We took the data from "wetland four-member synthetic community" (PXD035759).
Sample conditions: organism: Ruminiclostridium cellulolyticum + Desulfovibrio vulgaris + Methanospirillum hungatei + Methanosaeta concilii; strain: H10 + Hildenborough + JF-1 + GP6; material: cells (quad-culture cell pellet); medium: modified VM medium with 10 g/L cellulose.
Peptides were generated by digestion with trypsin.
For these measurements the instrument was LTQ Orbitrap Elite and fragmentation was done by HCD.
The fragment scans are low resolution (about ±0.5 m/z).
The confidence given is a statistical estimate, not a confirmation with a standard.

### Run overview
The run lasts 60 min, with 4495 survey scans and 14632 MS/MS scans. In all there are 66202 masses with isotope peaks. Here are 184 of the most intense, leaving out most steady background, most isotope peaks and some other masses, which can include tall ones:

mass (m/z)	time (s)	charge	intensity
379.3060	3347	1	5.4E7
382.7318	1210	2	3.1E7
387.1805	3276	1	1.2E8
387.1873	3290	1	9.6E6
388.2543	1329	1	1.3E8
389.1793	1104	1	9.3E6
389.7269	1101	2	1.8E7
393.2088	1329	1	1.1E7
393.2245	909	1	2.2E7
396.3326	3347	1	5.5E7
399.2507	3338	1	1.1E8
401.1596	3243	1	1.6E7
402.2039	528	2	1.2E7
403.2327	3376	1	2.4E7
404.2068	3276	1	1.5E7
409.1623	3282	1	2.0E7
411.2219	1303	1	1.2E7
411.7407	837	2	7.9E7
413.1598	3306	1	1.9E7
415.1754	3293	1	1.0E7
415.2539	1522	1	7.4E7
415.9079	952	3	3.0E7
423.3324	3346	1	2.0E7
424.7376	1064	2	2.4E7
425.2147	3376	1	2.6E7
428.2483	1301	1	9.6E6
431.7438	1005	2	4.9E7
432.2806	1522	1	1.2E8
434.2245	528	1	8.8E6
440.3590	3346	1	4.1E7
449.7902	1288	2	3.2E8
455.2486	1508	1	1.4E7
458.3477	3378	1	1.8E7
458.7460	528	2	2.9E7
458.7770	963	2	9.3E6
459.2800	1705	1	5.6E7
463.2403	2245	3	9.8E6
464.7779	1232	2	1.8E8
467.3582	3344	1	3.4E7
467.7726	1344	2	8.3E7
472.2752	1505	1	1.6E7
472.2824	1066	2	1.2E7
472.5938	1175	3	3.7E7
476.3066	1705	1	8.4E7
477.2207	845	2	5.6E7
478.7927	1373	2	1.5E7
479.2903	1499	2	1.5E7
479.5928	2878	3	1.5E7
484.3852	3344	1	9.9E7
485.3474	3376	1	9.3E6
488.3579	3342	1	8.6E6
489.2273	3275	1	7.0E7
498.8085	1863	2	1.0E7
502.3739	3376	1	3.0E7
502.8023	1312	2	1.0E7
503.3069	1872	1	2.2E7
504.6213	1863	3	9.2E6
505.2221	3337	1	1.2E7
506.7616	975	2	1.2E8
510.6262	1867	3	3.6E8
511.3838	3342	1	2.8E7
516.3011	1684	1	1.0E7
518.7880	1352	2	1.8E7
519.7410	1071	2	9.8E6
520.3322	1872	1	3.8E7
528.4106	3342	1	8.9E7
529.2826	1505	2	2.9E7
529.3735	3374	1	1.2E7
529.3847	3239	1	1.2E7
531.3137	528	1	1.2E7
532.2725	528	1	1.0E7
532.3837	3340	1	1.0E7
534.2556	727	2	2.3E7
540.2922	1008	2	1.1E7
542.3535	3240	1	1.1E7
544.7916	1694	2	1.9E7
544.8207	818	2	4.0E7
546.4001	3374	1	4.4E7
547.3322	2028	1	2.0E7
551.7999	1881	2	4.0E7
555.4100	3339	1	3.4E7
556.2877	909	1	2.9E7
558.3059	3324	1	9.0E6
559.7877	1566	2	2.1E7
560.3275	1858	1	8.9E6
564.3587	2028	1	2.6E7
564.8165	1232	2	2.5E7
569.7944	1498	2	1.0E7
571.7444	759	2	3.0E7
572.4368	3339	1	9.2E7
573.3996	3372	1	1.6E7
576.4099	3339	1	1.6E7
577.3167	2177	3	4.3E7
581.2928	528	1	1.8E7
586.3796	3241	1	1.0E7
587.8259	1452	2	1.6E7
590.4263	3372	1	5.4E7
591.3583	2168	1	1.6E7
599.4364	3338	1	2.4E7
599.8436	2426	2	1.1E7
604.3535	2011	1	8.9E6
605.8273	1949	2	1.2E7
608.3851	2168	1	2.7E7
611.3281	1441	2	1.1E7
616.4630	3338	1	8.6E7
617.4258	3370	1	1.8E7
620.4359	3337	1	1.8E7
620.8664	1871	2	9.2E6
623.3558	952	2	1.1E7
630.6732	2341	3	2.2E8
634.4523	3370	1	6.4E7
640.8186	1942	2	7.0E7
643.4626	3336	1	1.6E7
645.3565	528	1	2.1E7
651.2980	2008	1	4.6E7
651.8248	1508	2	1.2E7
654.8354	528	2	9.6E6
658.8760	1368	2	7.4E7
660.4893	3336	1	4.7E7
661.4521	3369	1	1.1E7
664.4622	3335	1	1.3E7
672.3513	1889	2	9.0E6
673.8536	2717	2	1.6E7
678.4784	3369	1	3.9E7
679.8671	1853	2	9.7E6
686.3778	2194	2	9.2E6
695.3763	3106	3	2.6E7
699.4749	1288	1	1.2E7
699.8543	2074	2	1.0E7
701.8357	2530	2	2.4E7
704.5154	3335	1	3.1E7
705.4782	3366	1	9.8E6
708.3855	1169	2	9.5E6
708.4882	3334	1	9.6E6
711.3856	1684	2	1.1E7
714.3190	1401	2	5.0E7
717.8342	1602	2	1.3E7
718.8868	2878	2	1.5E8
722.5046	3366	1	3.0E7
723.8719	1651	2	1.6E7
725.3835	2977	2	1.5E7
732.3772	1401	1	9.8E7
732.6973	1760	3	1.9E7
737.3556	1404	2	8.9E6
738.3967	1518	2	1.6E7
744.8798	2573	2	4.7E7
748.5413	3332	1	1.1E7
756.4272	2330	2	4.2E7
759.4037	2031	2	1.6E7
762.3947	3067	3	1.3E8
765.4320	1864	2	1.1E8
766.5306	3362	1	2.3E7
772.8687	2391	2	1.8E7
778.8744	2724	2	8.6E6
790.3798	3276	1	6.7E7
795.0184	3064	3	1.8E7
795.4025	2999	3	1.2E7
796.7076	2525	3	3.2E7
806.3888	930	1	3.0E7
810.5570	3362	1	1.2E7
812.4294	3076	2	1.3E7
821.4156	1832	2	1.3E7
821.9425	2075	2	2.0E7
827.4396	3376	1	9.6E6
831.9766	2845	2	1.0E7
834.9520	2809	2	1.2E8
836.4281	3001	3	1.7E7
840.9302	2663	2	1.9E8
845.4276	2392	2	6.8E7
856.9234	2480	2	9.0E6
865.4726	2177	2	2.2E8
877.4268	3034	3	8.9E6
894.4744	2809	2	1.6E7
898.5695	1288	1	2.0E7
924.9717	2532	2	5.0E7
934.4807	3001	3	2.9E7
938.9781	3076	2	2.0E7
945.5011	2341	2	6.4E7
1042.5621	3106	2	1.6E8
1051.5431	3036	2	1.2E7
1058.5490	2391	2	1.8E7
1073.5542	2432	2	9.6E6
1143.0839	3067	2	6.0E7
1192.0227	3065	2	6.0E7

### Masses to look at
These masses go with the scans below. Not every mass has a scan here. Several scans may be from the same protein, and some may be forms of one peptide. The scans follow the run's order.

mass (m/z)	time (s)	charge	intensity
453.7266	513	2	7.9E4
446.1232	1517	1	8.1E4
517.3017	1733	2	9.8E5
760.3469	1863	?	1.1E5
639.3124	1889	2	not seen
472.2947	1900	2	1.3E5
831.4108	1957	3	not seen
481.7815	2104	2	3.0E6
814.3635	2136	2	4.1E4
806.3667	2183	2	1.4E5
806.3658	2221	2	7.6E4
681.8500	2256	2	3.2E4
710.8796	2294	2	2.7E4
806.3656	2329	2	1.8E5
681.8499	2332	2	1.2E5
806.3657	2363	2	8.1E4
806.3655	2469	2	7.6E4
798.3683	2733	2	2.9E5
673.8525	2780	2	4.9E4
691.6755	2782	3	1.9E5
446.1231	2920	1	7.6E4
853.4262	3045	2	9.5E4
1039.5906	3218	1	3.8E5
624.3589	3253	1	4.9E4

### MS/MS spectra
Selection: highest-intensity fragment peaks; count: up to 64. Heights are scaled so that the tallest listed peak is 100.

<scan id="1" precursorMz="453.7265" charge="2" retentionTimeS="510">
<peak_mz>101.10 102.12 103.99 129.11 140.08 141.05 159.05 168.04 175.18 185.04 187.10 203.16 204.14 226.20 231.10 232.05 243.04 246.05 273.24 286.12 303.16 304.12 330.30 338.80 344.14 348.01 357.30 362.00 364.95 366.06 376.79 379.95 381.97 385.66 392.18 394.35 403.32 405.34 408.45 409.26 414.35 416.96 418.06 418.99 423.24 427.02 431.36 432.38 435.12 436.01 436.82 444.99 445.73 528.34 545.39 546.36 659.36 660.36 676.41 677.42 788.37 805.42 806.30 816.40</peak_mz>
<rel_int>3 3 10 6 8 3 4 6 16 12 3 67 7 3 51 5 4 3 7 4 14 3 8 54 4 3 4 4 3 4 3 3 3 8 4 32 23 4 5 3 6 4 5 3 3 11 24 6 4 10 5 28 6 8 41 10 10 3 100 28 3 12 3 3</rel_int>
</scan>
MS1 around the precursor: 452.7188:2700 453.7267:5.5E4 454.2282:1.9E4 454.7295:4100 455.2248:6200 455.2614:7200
Possible sequences:
  TEMNKQR (very strong)
Protein: Aldehyde-alcohol dehydrogenase (Ccel_3198, B8I0G2)
Labelled peaks: M immonium (103.99) | y1 (175.18) | a2 (203.16) | b2 (231.10) | y4²⁺ (273.24) | y2 (303.16) | y5²⁺ (338.80) | b3-H2O (344.14) | y6-H2O²⁺ (394.35) | y6²⁺ (403.32) | y3-NH3 (414.35) | y3 (431.36) | y3 M+1 (432.38) | precursor-H2O²⁺ (444.99) | y4-NH3 (528.34) | y4 (545.39) | y4 M+1 (546.36) | y5-NH3 (659.36) | y5-NH3 M+1 (660.36) | y5 (676.41) | y5 M+1 (677.42) | y6-NH3 (788.37) | y6 (805.42) | y6 M+1 (806.30)

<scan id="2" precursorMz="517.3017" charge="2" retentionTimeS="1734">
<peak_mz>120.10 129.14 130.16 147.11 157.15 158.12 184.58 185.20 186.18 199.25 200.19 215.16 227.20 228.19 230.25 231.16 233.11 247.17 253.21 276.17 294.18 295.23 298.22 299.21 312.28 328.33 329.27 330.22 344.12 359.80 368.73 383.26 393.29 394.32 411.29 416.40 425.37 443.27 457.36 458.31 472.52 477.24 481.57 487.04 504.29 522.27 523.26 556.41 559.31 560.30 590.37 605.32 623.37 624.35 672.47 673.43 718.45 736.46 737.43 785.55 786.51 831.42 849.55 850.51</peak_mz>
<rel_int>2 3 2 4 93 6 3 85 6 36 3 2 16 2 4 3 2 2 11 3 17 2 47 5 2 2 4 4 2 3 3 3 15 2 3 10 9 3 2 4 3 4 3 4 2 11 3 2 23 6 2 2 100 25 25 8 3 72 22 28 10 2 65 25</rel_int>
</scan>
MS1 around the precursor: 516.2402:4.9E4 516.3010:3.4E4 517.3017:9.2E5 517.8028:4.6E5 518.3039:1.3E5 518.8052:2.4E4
Possible sequences:
  ALLITEVM(ox)K (very strong)
Protein: Aldehyde-alcohol dehydrogenase (Ccel_3198, B8I0G2)
Labelled peaks: y1-H2O (129.14) | y1 (147.11) | a2 (157.15) | b2 (185.20) | y2-H2O (276.17) | y2 (294.18) | b3 (298.22) | y6²⁺ (368.73) | y3 (393.29) | b4 (411.29) | y7-H2O²⁺ (416.40) | y7²⁺ (425.37) | y4-H2O (504.29) | y4 (522.27) | y4 M+1 (523.26) | y5-H2O (605.32) | y5 (623.37) | y5 M+1 (624.35) | y6-H2O (718.45) | y6 (736.46) | y6 M+1 (737.43) | y7 (849.55) | y7 M+1 (850.51)

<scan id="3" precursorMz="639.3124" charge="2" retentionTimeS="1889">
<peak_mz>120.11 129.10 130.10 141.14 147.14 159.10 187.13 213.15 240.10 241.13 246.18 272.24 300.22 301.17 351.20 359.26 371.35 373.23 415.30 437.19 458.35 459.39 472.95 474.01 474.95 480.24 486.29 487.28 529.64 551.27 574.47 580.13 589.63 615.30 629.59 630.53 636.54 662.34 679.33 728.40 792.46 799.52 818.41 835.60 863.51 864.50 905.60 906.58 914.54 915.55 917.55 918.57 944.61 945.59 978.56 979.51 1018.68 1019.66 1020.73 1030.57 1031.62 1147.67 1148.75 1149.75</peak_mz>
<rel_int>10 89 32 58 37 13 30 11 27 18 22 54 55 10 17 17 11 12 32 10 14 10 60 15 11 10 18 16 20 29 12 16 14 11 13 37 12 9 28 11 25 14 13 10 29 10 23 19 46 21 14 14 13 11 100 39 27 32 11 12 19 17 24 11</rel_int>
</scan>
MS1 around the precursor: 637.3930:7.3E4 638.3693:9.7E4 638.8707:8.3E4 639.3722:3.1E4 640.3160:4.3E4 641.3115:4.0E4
Possible sequences:
  LWDALQAEGM(ox)K (very strong)
Protein: Adenylate kinase (adk, Q72AR0, Nitratidesulfovibrio vulgaris)
Labelled peaks: y1-H2O (129.10) | y1 (147.14) | W immonium (159.10) | a2 (272.24) | b2 (300.22) | y3 (351.20) | b3 (415.30) | a4 (458.35) | y4 (480.24) | b4 (486.29) | y5 (551.27) | precursor-H2O²⁺ (630.53) | y6-NH3 (662.34) | y6 (679.33) | y7 (792.46) | y8 (863.51) | y8 M+1 (864.50) | y9 (978.56) | y9 M+1 (979.51)

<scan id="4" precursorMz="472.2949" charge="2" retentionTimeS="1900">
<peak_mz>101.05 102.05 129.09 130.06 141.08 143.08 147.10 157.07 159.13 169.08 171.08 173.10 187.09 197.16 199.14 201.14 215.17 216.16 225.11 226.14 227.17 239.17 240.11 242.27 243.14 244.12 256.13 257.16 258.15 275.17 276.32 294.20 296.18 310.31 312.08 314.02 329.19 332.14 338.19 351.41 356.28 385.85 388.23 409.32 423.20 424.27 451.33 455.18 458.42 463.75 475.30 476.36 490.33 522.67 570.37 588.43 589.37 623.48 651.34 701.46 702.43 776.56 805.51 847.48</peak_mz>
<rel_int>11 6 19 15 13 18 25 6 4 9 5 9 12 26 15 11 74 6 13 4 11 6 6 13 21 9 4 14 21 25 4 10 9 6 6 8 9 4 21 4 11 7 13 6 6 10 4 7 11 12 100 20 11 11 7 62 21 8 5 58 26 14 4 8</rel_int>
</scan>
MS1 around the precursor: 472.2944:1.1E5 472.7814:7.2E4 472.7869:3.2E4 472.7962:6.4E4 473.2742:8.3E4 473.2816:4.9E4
Possible sequences:
  ELLLSIQK (very strong)
Protein: Transcriptional regulator, GntR family (Ccel_2604, B8I6U0)
Labelled peaks: y1-H2O (129.09) | y1 (147.10) | a2 (215.17) | b2-H2O (225.11) | b2 (243.14) | y2-H2O (257.16) | y2-NH3 (258.15) | y2 (275.17) | b3-H2O (338.19) | y6²⁺ (351.41) | b3 (356.28) | y3 (388.23) | b4-H2O (451.33) | y4 (475.30) | y4 M+1 (476.36) | y5-H2O (570.37) | y5 (588.43) | y5 M+1 (589.37) | b6-H2O (651.34) | y6 (701.46) | y6 M+1 (702.43)

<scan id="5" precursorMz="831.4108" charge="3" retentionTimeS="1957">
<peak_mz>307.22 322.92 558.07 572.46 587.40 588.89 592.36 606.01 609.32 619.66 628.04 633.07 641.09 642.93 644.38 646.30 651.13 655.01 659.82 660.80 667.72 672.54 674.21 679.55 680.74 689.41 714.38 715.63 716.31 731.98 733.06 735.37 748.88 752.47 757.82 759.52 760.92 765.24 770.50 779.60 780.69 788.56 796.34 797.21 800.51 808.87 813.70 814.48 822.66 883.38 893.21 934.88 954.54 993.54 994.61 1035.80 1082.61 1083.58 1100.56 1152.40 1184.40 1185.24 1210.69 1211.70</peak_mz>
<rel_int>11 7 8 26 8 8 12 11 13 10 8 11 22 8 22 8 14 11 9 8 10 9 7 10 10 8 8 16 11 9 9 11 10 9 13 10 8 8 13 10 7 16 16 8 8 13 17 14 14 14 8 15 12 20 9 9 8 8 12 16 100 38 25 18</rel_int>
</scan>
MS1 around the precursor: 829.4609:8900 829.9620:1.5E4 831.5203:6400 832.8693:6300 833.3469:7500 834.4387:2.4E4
Possible sequences: no confident match

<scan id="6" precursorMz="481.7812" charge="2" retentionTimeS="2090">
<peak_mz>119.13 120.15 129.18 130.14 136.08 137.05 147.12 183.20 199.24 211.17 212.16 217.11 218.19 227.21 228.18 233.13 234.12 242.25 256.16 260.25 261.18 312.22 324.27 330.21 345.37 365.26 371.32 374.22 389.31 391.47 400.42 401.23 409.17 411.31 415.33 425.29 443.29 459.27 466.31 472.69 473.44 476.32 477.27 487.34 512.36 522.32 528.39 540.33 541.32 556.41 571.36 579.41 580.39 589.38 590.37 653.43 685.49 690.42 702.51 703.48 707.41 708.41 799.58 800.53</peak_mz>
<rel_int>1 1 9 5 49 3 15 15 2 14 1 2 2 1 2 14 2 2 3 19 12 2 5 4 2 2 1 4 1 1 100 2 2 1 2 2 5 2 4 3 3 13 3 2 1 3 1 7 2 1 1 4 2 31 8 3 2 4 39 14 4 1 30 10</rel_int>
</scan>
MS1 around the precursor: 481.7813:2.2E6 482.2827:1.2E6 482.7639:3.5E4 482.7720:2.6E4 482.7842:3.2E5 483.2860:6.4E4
Possible sequences:
  YPLLSEIK (very strong)
Protein: Aldehyde-alcohol dehydrogenase (Ccel_3198, B8I0G2)
Labelled peaks: y1-H2O (129.18) | y1 (147.12) | a2 (233.13) | y2 (260.25) | b2 (261.18) | b3 (374.22) | y7²⁺ (400.42) | y4 (476.32) | y4 M+1 (477.27) | y5 (589.38) | y5 M+1 (590.37) | y6 (702.51) | y7 (799.58) | y7 M+1 (800.53)

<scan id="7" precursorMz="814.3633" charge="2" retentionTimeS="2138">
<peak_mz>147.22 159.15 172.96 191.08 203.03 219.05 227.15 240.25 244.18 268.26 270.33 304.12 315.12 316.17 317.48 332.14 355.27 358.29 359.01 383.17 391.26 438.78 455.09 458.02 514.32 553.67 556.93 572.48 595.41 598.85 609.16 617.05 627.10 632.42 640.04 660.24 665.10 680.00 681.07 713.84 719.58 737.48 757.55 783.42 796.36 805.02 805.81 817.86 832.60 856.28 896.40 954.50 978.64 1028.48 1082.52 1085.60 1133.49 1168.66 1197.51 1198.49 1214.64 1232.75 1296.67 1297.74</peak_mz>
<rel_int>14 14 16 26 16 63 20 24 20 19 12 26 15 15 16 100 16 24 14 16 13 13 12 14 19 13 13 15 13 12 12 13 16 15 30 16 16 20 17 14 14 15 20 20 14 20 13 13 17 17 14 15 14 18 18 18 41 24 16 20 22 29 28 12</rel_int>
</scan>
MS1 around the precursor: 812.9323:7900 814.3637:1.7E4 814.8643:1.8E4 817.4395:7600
Possible sequences:
  M(ox)AIVDADLMM(diox)NMPK (very weak)
  M(ox)AIVDADLM(diox)MNMPK (very weak)
  M(ox)AIVDADLMMNM(diox)PK (very weak)
The doubt is over which residue is modified.
Protein: Aldehyde-alcohol dehydrogenase (Ccel_3198, B8I0G2)
Labelled peaks (best match): y1 (147.22) | a2 (191.08) | b2 (219.05) | y2-NH3 (227.15) | y2 (244.18) | a3 (304.12) | b3 (332.14) | y3-NH3 (358.29) | y11-H2O²⁺ (640.04) | y6 (783.42) | y7 (896.40) | y9 (1082.52) | y10 (1197.51) | y11 (1296.67) | y11 M+1 (1297.74)

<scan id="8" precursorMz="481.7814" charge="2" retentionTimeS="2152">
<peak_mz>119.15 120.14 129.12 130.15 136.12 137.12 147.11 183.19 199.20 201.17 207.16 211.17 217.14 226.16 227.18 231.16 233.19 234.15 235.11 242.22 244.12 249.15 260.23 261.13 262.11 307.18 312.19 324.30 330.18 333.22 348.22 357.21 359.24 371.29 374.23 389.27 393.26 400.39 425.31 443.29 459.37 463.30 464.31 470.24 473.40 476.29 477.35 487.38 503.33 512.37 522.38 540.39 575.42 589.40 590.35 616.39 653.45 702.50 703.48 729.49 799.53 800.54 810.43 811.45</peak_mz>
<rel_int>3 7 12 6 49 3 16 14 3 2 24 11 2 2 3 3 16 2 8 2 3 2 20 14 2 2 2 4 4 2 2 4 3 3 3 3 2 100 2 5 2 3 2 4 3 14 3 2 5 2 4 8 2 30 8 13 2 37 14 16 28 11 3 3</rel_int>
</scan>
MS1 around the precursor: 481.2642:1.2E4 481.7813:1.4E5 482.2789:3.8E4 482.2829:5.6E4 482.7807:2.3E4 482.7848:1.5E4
Same precursor as scan 6. Shared peaks include scan 6's b3, y1, y2, y4, y5, y6, y7 and y7²⁺.
Possible sequences:
  YPLLSEIK (very strong)
Protein: Aldehyde-alcohol dehydrogenase (Ccel_3198, B8I0G2)
Labelled peaks: y1-H2O (129.12) | y1 (147.11) | a2 (233.19) | y2-H2O (242.22) | y2 (260.23) | b2 (261.13) | y3-H2O (371.29) | b3 (374.23) | y3 (389.27) | y7²⁺ (400.39) | y4 (476.29) | y4 M+1 (477.35) | b4 (487.38) | y5 (589.40) | y5 M+1 (590.35) | y6 (702.50) | y7 (799.53) | y7 M+1 (800.54)

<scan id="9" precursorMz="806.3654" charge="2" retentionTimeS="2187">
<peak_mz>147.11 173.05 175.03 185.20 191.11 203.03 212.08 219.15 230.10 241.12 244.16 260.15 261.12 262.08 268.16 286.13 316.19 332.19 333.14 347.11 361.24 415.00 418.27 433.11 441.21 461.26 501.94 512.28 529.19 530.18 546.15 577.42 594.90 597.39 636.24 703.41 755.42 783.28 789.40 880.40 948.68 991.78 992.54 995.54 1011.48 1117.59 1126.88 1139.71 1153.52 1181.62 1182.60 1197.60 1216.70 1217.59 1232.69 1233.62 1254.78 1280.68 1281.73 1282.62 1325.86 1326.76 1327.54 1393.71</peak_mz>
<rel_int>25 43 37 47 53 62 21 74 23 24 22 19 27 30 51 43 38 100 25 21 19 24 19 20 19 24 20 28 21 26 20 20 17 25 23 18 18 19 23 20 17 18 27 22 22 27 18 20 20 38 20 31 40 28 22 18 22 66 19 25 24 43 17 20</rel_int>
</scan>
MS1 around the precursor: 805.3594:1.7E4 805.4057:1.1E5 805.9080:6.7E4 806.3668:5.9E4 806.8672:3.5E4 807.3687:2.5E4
Possible sequences:
  M(ox)AIVDADLMMNM(ox)PK (weak)
  M(ox)AIVDADLMM(ox)NMPK (very weak)
  MAIVDADLM(ox)MNM(ox)PK (very weak)
  MAIVDADLM(ox)M(ox)NMPK (very weak)
The doubt is over which residue is modified.
Protein: Aldehyde-alcohol dehydrogenase (Ccel_3198, B8I0G2)
Labelled peaks (best match): y1 (147.11) | a2 (191.11) | b2 (219.15) | y2 (244.16) | b3 (332.19) | b5 (546.15) | y5 (636.24) | y7 (880.40) | y8 (995.54) | y10 (1181.62) | y10 M+1 (1182.60) | y11 (1280.68) | y11 M+1 (1281.73) | y12 (1393.71)

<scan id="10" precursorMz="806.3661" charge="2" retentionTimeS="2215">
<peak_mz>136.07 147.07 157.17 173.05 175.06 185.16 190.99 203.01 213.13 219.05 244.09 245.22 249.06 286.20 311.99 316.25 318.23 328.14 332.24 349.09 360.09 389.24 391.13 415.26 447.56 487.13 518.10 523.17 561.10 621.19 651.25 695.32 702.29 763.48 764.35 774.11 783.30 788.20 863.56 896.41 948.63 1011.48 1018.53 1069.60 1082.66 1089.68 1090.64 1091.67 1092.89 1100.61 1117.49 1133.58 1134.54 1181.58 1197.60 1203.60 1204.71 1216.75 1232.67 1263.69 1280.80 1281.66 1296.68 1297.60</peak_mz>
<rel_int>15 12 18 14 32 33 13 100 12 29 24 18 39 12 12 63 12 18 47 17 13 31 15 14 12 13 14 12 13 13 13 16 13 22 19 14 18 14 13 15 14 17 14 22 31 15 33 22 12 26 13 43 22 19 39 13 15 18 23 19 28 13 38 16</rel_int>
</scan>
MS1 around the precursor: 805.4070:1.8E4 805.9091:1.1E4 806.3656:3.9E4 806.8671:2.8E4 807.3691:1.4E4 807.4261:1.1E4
Possible sequences:
  MAIVDADLM(ox)MNM(ox)PK (weak)
  MAIVDADLMM(ox)NM(ox)PK (weak)
The doubt is over which residue is modified.
Protein: Aldehyde-alcohol dehydrogenase (Ccel_3198, B8I0G2)
Labelled peaks (best match): y1 (147.07) | a2 (175.06) | b2-H2O (185.16) | b2 (203.01) | y2 (244.09) | b3 (316.25) | y3 (391.13) | b4 (415.26) | y6 (783.30) | y7 (896.41) | y8 (1011.48) | y9 (1082.66) | b10-H2O (1089.68) | y10 (1197.60) | b11-H2O (1203.60) | b11-NH3 (1204.71) | y11 (1296.68) | y11 M+1 (1297.60)

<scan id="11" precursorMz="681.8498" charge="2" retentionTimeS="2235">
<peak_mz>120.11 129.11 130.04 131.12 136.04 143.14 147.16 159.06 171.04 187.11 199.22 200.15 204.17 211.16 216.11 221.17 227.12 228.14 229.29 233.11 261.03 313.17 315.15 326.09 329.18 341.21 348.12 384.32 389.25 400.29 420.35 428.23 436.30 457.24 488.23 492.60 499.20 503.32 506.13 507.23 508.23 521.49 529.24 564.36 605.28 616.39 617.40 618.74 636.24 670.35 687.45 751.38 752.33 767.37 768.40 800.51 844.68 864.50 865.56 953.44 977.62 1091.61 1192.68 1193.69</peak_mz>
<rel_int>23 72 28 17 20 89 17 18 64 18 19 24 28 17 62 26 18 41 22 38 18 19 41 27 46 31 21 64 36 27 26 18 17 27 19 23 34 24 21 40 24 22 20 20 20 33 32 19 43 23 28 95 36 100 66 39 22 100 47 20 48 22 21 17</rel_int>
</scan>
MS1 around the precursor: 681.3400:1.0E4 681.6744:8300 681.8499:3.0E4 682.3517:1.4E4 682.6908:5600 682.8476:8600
Possible sequences:
  AVTNLLDDM(ox)NIK (very strong)
Protein: Aldehyde-alcohol dehydrogenase (Ccel_3198, B8I0G2)
Labelled peaks: y1-H2O (129.11) | a2 (143.14) | y1 (147.16) | b2 (171.04) | b5 (499.20) | y4-H2O (503.32) | y4 (521.49) | y5 (636.24) | y6 (751.38) | y6 M+1 (752.33) | y7 (864.50) | y7 M+1 (865.56) | y8 (977.62) | y9 (1091.61) | y10 (1192.68) | y10 M+1 (1193.69)

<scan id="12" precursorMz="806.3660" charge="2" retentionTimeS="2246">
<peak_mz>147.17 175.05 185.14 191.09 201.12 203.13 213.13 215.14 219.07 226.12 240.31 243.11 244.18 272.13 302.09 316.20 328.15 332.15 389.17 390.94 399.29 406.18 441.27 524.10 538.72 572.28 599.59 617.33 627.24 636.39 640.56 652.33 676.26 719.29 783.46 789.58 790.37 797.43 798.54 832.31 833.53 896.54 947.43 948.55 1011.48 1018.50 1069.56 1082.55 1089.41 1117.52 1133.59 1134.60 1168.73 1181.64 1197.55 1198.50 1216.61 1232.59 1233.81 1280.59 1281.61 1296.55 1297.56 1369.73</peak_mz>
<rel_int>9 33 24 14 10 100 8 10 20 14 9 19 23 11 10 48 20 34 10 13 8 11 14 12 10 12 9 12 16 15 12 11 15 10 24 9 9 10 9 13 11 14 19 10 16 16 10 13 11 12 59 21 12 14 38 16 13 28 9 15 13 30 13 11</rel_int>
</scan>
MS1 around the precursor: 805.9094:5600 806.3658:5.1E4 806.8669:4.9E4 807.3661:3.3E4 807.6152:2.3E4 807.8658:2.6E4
Possible sequences:
  MAIVDADLM(ox)MNM(ox)PK (weak)
  MAIVDADLMM(ox)NM(ox)PK (weak)
  MAIVDADLM(ox)M(ox)NMPK (very weak)
The doubt is over which residue is modified.
Protein: Aldehyde-alcohol dehydrogenase (Ccel_3198, B8I0G2)
Labelled peaks (best match): y1 (147.17) | a2 (175.05) | b2-H2O (185.14) | b2 (203.13) | y2-H2O (226.12) | y2 (244.18) | b3 (316.20) | y10²⁺ (599.59) | y5 (636.39) | y6 (783.46) | precursor-H2O²⁺ (797.43) | y7 (896.54) | y8 (1011.48) | y9 (1082.55) | y10 (1197.55) | y10 M+1 (1198.50) | y11 (1296.55) | y11 M+1 (1297.56)

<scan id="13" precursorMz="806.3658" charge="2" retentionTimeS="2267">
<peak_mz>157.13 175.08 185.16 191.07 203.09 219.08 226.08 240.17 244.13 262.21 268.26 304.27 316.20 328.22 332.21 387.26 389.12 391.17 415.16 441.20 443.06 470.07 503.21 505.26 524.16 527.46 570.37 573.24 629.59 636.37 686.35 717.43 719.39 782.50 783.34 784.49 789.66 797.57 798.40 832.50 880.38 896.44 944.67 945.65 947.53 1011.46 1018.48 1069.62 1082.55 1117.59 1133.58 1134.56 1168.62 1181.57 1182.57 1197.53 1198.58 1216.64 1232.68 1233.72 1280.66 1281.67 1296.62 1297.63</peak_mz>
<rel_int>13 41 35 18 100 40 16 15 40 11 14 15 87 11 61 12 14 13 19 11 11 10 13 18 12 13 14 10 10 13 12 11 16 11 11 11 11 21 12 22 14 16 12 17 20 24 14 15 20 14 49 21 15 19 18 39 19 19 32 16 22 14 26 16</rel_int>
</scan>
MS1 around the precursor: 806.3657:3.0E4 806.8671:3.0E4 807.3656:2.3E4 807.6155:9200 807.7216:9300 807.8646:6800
Possible sequences:
  MAIVDADLM(ox)MNM(ox)PK (strong)
  MAIVDADLMM(ox)NM(ox)PK (very weak)
The doubt is over which residue is modified.
Protein: Aldehyde-alcohol dehydrogenase (Ccel_3198, B8I0G2)
Labelled peaks (best match): a2 (175.08) | b2-H2O (185.16) | b2 (203.09) | y2 (244.13) | b3 (316.20) | a4 (387.26) | y3 (391.17) | b4 (415.16) | y4 (505.26) | a6 (573.24) | y5 (636.37) | y6 (783.34) | precursor-H2O²⁺ (797.57) | y7 (896.44) | y8 (1011.46) | y9 (1082.55) | y10 (1197.53) | y10 M+1 (1198.58) | y11 (1296.62) | y11 M+1 (1297.63)

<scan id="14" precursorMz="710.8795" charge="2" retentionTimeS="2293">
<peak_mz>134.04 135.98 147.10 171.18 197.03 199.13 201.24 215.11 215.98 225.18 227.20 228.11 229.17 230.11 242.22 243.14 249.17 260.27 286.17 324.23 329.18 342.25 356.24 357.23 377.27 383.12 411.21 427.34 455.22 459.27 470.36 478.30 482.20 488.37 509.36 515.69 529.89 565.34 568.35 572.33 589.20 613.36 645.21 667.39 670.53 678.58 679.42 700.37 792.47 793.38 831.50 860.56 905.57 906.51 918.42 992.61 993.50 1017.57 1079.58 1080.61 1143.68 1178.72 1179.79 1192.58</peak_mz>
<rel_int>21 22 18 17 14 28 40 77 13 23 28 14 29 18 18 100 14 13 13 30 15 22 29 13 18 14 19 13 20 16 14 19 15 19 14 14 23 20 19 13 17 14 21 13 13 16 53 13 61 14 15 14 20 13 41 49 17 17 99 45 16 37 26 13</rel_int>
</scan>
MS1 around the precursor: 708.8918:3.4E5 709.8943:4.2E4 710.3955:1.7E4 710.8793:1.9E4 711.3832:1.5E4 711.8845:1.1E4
Possible sequences:
  ELVSSLLNSTETK (very strong)
Protein: CheC, inhibitor of MCP methylation / FliN fusion protein (Ccel_2038, B8I3P1)
Labelled peaks: y1 (147.10) | a2 (215.11) | b2-H2O (225.18) | b2 (243.14) | b3-H2O (324.23) | b3 (342.25) | y3 (377.27) | b4-H2O (411.21) | y4 (478.30) | y5 (565.34) | y6 (679.42) | y7 (792.47) | y7 M+1 (793.38) | y8 (905.57) | y8 M+1 (906.51) | y9 (992.61) | y9 M+1 (993.50) | y10 (1079.58) | y10 M+1 (1080.61) | y11 (1178.72) | y11 M+1 (1179.79)

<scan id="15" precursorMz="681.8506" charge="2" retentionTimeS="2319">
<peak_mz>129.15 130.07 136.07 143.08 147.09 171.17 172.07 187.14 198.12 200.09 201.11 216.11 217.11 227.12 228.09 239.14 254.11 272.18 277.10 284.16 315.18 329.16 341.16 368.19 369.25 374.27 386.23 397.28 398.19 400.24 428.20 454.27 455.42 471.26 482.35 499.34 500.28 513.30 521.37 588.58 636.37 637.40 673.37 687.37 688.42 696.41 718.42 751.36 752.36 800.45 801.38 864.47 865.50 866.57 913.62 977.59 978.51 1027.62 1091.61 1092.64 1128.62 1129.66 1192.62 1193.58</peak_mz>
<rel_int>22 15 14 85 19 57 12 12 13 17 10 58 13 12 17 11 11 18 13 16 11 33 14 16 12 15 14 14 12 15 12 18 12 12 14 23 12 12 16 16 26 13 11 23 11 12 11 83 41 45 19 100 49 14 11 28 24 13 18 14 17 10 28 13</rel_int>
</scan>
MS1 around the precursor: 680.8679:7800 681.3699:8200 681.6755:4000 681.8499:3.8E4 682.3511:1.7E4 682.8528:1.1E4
The same precursor as scan 11. The peaks in common include scan 11's y1, y4, y5, y6, y7, y8, y9 and y10.
Possible sequences:
  AVTNLLDDM(ox)NIK (very strong)
Protein: Aldehyde-alcohol dehydrogenase (Ccel_3198, B8I0G2)
Labelled peaks: y1-H2O (129.15) | a2 (143.08) | y1 (147.09) | b2 (171.17) | b3-H2O (254.11) | b3 (272.18) | b4-H2O (368.19) | y3 (374.27) | b4 (386.23) | a5 (471.26) | b5-NH3 (482.35) | b5 (499.34) | y4 (521.37) | y5 (636.37) | y5 M+1 (637.40) | y6 (751.36) | y6 M+1 (752.36) | y7 (864.47) | y7 M+1 (865.50) | y8 (977.59) | y9 (1091.61) | y9 M+1 (1092.64) | y10 (1192.62) | y10 M+1 (1193.58)

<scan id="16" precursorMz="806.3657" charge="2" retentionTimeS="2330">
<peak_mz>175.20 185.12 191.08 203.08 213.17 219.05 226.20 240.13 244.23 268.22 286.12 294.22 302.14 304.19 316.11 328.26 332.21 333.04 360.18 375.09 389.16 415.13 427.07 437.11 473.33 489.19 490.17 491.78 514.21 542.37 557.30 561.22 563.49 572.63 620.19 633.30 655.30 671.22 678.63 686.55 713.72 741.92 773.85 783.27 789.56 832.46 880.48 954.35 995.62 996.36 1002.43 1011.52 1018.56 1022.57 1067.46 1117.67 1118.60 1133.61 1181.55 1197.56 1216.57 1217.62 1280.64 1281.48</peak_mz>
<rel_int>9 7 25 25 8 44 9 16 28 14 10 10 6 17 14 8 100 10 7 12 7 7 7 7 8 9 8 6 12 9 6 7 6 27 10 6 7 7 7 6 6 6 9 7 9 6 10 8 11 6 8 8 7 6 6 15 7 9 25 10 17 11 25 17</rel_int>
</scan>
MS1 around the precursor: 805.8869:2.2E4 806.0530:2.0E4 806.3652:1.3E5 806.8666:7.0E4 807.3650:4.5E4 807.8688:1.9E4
Possible sequences:
  M(ox)AIVDADLM(ox)MNMPK (strong)
  M(ox)AIVDADLMM(ox)NMPK (very weak)
The doubt is over which residue is modified.
Protein: Aldehyde-alcohol dehydrogenase (Ccel_3198, B8I0G2)
Labelled peaks (best match): a2 (191.08) | b2 (219.05) | y2-H2O (226.20) | y2 (244.23) | a3 (304.19) | b3 (332.21) | y4 or y8-H2O²⁺ (489.19) | y5 (620.19) | y7 (880.48) | y8 (995.62) | y10 (1181.55) | y11 (1280.64) | y11 M+1 (1281.48)

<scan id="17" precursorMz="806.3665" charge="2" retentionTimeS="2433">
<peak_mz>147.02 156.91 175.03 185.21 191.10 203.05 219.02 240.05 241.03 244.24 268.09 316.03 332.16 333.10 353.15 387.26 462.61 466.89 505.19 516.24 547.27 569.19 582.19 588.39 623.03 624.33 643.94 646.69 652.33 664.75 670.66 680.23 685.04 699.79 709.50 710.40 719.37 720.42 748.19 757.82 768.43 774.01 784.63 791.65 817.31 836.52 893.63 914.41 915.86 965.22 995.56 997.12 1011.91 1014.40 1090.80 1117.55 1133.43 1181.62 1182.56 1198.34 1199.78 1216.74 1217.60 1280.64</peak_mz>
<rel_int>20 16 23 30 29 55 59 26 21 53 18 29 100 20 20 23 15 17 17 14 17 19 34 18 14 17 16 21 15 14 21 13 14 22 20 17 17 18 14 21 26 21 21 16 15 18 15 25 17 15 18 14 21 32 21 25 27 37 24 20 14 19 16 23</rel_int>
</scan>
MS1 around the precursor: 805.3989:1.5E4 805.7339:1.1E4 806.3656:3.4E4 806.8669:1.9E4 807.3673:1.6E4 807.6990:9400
Same precursor as scan 16, but 2 min later. A modification may sit on another residue here, which would move the fragments between the two sites. Recurring here: that scan's b2, b3, y2, y8, y10 and y11.
Possible sequences:
  M(ox)AIVDADLMMNM(ox)PK (moderate)
  M(ox)AIVDADLM(ox)MNMPK (very weak)
  M(ox)AIVDADLMM(ox)NMPK (very weak)
The doubt is over which residue is modified.
Protein: Aldehyde-alcohol dehydrogenase (Ccel_3198, B8I0G2)
Labelled peaks (best match): y1 (147.02) | a2 (191.10) | b2 (219.02) | y2 (244.24) | b3 (332.16) | y4 (505.19) | y8 (995.56) | y10 (1181.62) | y10 M+1 (1182.56) | y11 (1280.64)

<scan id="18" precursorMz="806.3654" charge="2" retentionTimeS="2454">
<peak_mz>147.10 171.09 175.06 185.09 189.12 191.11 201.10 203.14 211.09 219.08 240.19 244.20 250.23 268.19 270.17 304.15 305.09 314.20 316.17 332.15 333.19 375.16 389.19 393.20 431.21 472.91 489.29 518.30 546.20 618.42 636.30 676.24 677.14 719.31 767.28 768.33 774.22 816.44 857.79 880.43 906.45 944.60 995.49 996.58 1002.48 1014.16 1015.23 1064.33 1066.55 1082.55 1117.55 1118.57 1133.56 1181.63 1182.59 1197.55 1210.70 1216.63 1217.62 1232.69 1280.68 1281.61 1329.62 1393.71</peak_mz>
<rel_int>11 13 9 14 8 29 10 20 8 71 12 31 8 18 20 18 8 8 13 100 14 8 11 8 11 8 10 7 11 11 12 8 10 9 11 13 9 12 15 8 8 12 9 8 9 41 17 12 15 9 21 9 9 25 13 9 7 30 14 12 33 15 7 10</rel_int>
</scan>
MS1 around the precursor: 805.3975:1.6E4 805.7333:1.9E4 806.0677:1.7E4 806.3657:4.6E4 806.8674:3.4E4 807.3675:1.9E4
Same precursor as scan 16, but 2 min later. A modification may sit on another residue here, which would move the fragments between the two sites. Recurring here: that scan's b2, b3, y2, y7, y8, y10 and y11.
Possible sequences:
  M(ox)AIVDADLMM(ox)NMPK (strong)
Protein: Aldehyde-alcohol dehydrogenase (Ccel_3198, B8I0G2)
Labelled peaks: y1 (147.10) | a2 (191.11) | b2-H2O (201.10) | b2 (219.08) | y2 (244.20) | a3 (304.15) | b3-H2O (314.20) | b3 (332.15) | y3 (375.16) | b4 (431.21) | y4 (489.29) | a5 (518.30) | b5 (546.20) | y5-H2O (618.42) | y5 (636.30) | y6 (767.28) | y7 (880.43) | y8 (995.49) | y9 (1066.55) | y10 (1181.63) | y10 M+1 (1182.59) | y11 (1280.68) | y11 M+1 (1281.61) | y12 (1393.71)

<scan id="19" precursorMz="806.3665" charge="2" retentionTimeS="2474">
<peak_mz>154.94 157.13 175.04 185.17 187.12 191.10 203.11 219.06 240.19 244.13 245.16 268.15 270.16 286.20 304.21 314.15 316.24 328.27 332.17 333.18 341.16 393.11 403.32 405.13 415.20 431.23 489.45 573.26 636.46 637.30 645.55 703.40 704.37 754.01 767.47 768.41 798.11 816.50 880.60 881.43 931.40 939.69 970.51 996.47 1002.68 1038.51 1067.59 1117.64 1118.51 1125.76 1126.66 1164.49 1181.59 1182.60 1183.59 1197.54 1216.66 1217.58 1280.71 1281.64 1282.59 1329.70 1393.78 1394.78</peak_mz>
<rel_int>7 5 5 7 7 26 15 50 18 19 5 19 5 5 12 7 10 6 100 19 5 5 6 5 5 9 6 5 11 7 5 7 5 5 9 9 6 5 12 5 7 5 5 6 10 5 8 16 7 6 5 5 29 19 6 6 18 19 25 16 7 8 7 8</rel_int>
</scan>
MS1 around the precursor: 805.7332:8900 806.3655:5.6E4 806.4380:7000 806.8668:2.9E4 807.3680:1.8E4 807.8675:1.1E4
Same precursor as scan 16, but 2 min later. A modification may sit on another residue here, which would move the fragments between the two sites. The peaks in common include that scan's b2, b3, y2, y7, y10 and y11.
Possible sequences:
  M(ox)AIVDADLMM(ox)NMPK (moderate)
  M(ox)AIVDADLMMNM(ox)PK (very weak)
  M(ox)AIVDADLM(ox)MNMPK (very weak)
The doubt is over which residue is modified.
Protein: Aldehyde-alcohol dehydrogenase (Ccel_3198, B8I0G2)
Labelled peaks (best match): a2 (191.10) | b2 (219.06) | y2 (244.13) | a3 (304.21) | b3-H2O (314.15) | b3 (332.17) | a4 (403.32) | b4 (431.23) | y5 (636.46) | y6 (767.47) | y7 (880.60) | y7 M+1 (881.43) | y10-NH3 (1164.49) | y10 (1181.59) | y10 M+1 (1182.60) | y11 (1280.71) | y11 M+1 (1281.64) | y12 (1393.78)

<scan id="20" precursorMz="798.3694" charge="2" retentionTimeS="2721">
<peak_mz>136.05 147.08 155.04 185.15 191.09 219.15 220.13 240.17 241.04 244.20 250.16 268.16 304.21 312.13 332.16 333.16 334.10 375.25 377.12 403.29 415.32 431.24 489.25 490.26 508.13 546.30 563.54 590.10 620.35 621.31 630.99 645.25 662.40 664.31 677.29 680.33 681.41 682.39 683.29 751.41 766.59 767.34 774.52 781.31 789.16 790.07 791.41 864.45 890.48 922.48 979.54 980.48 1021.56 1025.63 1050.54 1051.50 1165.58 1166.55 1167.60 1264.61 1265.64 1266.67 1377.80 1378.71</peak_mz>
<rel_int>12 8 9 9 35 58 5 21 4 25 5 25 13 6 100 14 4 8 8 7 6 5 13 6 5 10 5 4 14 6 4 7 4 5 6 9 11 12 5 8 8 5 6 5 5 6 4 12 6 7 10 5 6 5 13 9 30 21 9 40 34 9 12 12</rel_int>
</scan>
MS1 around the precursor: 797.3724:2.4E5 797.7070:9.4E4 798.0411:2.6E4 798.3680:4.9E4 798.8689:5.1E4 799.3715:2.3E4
Compared with scan 18, this peptide measures about 15.99 Da lighter. The peaks in common include that scan's b2, b3, b4, b5, y1, y2, y3 and y4. Moved by the same mass: that scan's y5 to 620.35, y6 to 751.41, y7 to 864.45, y8 to 979.54, y9 to 1050.54.
Possible sequences:
  M(ox)AIVDADLMMNMPK (very strong)
Protein: Aldehyde-alcohol dehydrogenase (Ccel_3198, B8I0G2)
Labelled peaks: y1 (147.08) | a2 (191.09) | b2 (219.15) | y2 (244.20) | a3 (304.21) | b3 (332.16) | y3 (375.25) | a4 (403.29) | b4 (431.24) | y4 (489.25) | b5 (546.30) | y5 (620.35) | y5 M+1 (621.31) | y12-H2O²⁺ (680.33) | y6 (751.41) | y7 (864.45) | y8 (979.54) | y8 M+1 (980.48) | y9 (1050.54) | y9 M+1 (1051.50) | y10 (1165.58) | y10 M+1 (1166.55) | y11 (1264.61) | y11 M+1 (1265.64) | y12 (1377.80) | y12 M+1 (1378.71)

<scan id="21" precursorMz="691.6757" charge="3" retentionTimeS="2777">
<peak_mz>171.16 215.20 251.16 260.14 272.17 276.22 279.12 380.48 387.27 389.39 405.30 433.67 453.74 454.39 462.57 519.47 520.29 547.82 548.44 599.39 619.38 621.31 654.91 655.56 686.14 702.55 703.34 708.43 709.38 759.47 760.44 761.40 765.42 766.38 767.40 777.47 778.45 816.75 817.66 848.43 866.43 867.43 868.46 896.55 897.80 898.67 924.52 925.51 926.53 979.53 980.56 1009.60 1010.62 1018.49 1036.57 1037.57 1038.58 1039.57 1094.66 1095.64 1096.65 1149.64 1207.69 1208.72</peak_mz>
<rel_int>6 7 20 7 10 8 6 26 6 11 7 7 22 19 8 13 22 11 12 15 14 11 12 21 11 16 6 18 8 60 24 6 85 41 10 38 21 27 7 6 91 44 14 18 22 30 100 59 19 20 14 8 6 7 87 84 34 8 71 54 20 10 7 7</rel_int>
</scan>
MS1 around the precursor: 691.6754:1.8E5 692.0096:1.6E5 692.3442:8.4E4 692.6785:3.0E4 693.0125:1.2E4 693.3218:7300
Possible sequences:
  RYAEVASFIGITGSTDEEK (very strong)
Protein: Aldehyde-alcohol dehydrogenase (Ccel_3198, B8I0G2)
Labelled peaks: y2 (276.22) | y3-H2O (387.27) | b7²⁺ (389.39) | y3 (405.30) | y8²⁺ (433.67) | b9²⁺ (519.47) | y4 or b4 (520.29) | b10²⁺ (547.82) | b5 (619.38) | y5 (621.31) | b12²⁺ (654.91) | y6 (708.43) | y6 M+1 (709.38) | b7-H2O (759.47) | y7 (765.42) | y7 M+1 (766.38) | y8-H2O (848.43) | y8 (866.43) | y8 M+1 (867.43) | a8 (896.55) | b8 (924.52) | b8 M+1 (925.51) | y9 (979.53) | y9 M+1 (980.56) | y10-H2O (1018.49) | y10 (1036.57) | b10 (1094.66) | b10 M+1 (1095.64) | y11 (1149.64) | b11 (1207.69) | b11 M+1 (1208.72)

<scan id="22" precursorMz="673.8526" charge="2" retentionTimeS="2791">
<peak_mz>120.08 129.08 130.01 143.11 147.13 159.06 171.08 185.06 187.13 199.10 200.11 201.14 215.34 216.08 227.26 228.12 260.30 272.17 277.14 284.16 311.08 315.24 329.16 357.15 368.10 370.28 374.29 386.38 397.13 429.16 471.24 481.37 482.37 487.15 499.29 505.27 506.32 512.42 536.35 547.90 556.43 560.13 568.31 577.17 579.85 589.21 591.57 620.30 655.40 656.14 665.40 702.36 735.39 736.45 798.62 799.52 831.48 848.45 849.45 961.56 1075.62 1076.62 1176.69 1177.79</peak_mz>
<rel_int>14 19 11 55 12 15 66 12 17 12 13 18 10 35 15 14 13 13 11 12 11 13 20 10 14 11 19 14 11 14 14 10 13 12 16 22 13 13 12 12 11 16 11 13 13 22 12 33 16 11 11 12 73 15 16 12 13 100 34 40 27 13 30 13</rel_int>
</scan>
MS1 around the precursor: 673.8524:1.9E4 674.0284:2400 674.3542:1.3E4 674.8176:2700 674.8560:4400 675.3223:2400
Against scan 11, this peptide measures about 15.99 Da lighter. The peaks in common include that scan's b2, b5 and y1. Moved by the same mass: scan 11's y4 to 505.27, y5 to 620.30, y6 to 735.39, y7 to 848.45, y8 to 961.56.
Possible sequences:
  AVTNLLDDMNIK (very strong)
Protein: Aldehyde-alcohol dehydrogenase (Ccel_3198, B8I0G2)
Labelled peaks: y1-H2O (129.08) | a2 (143.11) | y1 (147.13) | b2 (171.08) | y2 (260.30) | b3 (272.17) | y3 (374.29) | b4 (386.38) | a5 (471.24) | b5-H2O (481.37) | b5-NH3 (482.37) | b5 (499.29) | y4 (505.27) | y5 (620.30) | y6 (735.39) | y6 M+1 (736.45) | y7-NH3 (831.48) | y7 (848.45) | y7 M+1 (849.45) | y8 (961.56) | y9 (1075.62) | y9 M+1 (1076.62) | y10 (1176.69) | y10 M+1 (1177.79)

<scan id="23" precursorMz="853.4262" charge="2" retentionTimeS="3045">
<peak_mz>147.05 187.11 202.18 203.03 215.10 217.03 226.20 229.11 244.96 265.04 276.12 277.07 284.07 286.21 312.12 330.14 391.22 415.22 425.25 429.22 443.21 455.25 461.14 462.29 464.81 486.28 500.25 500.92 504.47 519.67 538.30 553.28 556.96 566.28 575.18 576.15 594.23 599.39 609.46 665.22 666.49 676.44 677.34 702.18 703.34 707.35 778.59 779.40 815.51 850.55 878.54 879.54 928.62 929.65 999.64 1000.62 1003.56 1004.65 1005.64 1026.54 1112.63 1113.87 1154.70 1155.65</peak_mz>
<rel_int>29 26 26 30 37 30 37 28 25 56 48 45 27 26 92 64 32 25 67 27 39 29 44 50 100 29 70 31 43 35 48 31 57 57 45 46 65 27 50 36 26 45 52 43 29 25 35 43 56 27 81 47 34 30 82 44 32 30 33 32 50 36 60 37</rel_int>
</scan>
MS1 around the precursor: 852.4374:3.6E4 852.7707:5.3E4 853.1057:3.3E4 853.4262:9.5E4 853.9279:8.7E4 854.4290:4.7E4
Possible sequences:
  DFKPDVIIAIGGGSAMD (strong)
Protein: Aldehyde-alcohol dehydrogenase (Ccel_3198, B8I0G2)
Labelled peaks: b2-H2O (244.96) | y2 (265.04) | b3 (391.22) | y7 (594.23) | b6 (702.18) | y8 (707.35) | y9 (778.59) | b7 (815.51) | b8 (928.62) | b9 (999.64) | b9 M+1 (1000.62) | b10 (1112.63)

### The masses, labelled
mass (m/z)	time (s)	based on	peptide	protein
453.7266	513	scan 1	TEMNKQR	Aldehyde-alcohol dehydrogenase (B8I0G2)
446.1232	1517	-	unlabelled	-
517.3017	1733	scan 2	ALLITEVM(ox)K	Aldehyde-alcohol dehydrogenase (B8I0G2)
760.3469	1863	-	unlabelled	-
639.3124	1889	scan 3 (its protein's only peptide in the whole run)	LWDALQAEGM(ox)K	adk (rests on one peptide)
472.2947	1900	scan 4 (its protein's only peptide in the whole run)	ELLLSIQK	Transcriptional regulator, GntR family (B8I6U0) (rests on one peptide)
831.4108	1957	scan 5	unlabelled	-
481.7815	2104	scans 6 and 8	YPLLSEIK	Aldehyde-alcohol dehydrogenase (B8I0G2)
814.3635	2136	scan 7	M(ox)AIVDADLMM(diox)NMPK (site uncertain)	Aldehyde-alcohol dehydrogenase (B8I0G2)
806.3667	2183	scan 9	M(ox)AIVDADLMMNM(ox)PK (site uncertain)	Aldehyde-alcohol dehydrogenase (B8I0G2)
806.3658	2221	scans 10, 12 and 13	MAIVDADLM(ox)MNM(ox)PK (site uncertain)	Aldehyde-alcohol dehydrogenase (B8I0G2)
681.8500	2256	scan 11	AVTNLLDDM(ox)NIK	Aldehyde-alcohol dehydrogenase (B8I0G2)
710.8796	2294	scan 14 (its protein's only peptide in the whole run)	ELVSSLLNSTETK	CheC, inhibitor of MCP methylation / FliN fusion protein (B8I3P1) (rests on one peptide)
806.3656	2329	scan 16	M(ox)AIVDADLM(ox)MNMPK (site uncertain)	Aldehyde-alcohol dehydrogenase (B8I0G2)
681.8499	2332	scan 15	AVTNLLDDM(ox)NIK	Aldehyde-alcohol dehydrogenase (B8I0G2)
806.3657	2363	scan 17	M(ox)AIVDADLMMNM(ox)PK (site uncertain)	Aldehyde-alcohol dehydrogenase (B8I0G2)
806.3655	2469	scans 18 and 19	M(ox)AIVDADLMM(ox)NMPK	Aldehyde-alcohol dehydrogenase (B8I0G2)
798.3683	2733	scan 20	M(ox)AIVDADLMMNMPK	Aldehyde-alcohol dehydrogenase (B8I0G2)
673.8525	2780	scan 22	AVTNLLDDMNIK	Aldehyde-alcohol dehydrogenase (B8I0G2)
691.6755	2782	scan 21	RYAEVASFIGITGSTDEEK	Aldehyde-alcohol dehydrogenase (B8I0G2)
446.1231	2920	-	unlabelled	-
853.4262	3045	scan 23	DFKPDVIIAIGGGSAMD	Aldehyde-alcohol dehydrogenase (B8I0G2)
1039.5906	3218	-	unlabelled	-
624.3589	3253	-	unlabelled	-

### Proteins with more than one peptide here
- Scans 1, 2, 6, 7, 8, 9, 10, 11, 12, 13, 15, 16, 17, 18, 19, 20, 21, 22 and 23: 7 peptides of Aldehyde-alcohol dehydrogenase (Ccel_3198, B8I0G2). These scans cover residues 479-485, 502-513, 538-554, 635-648, 746-754, 778-796 and 850-857 of its 867 residues.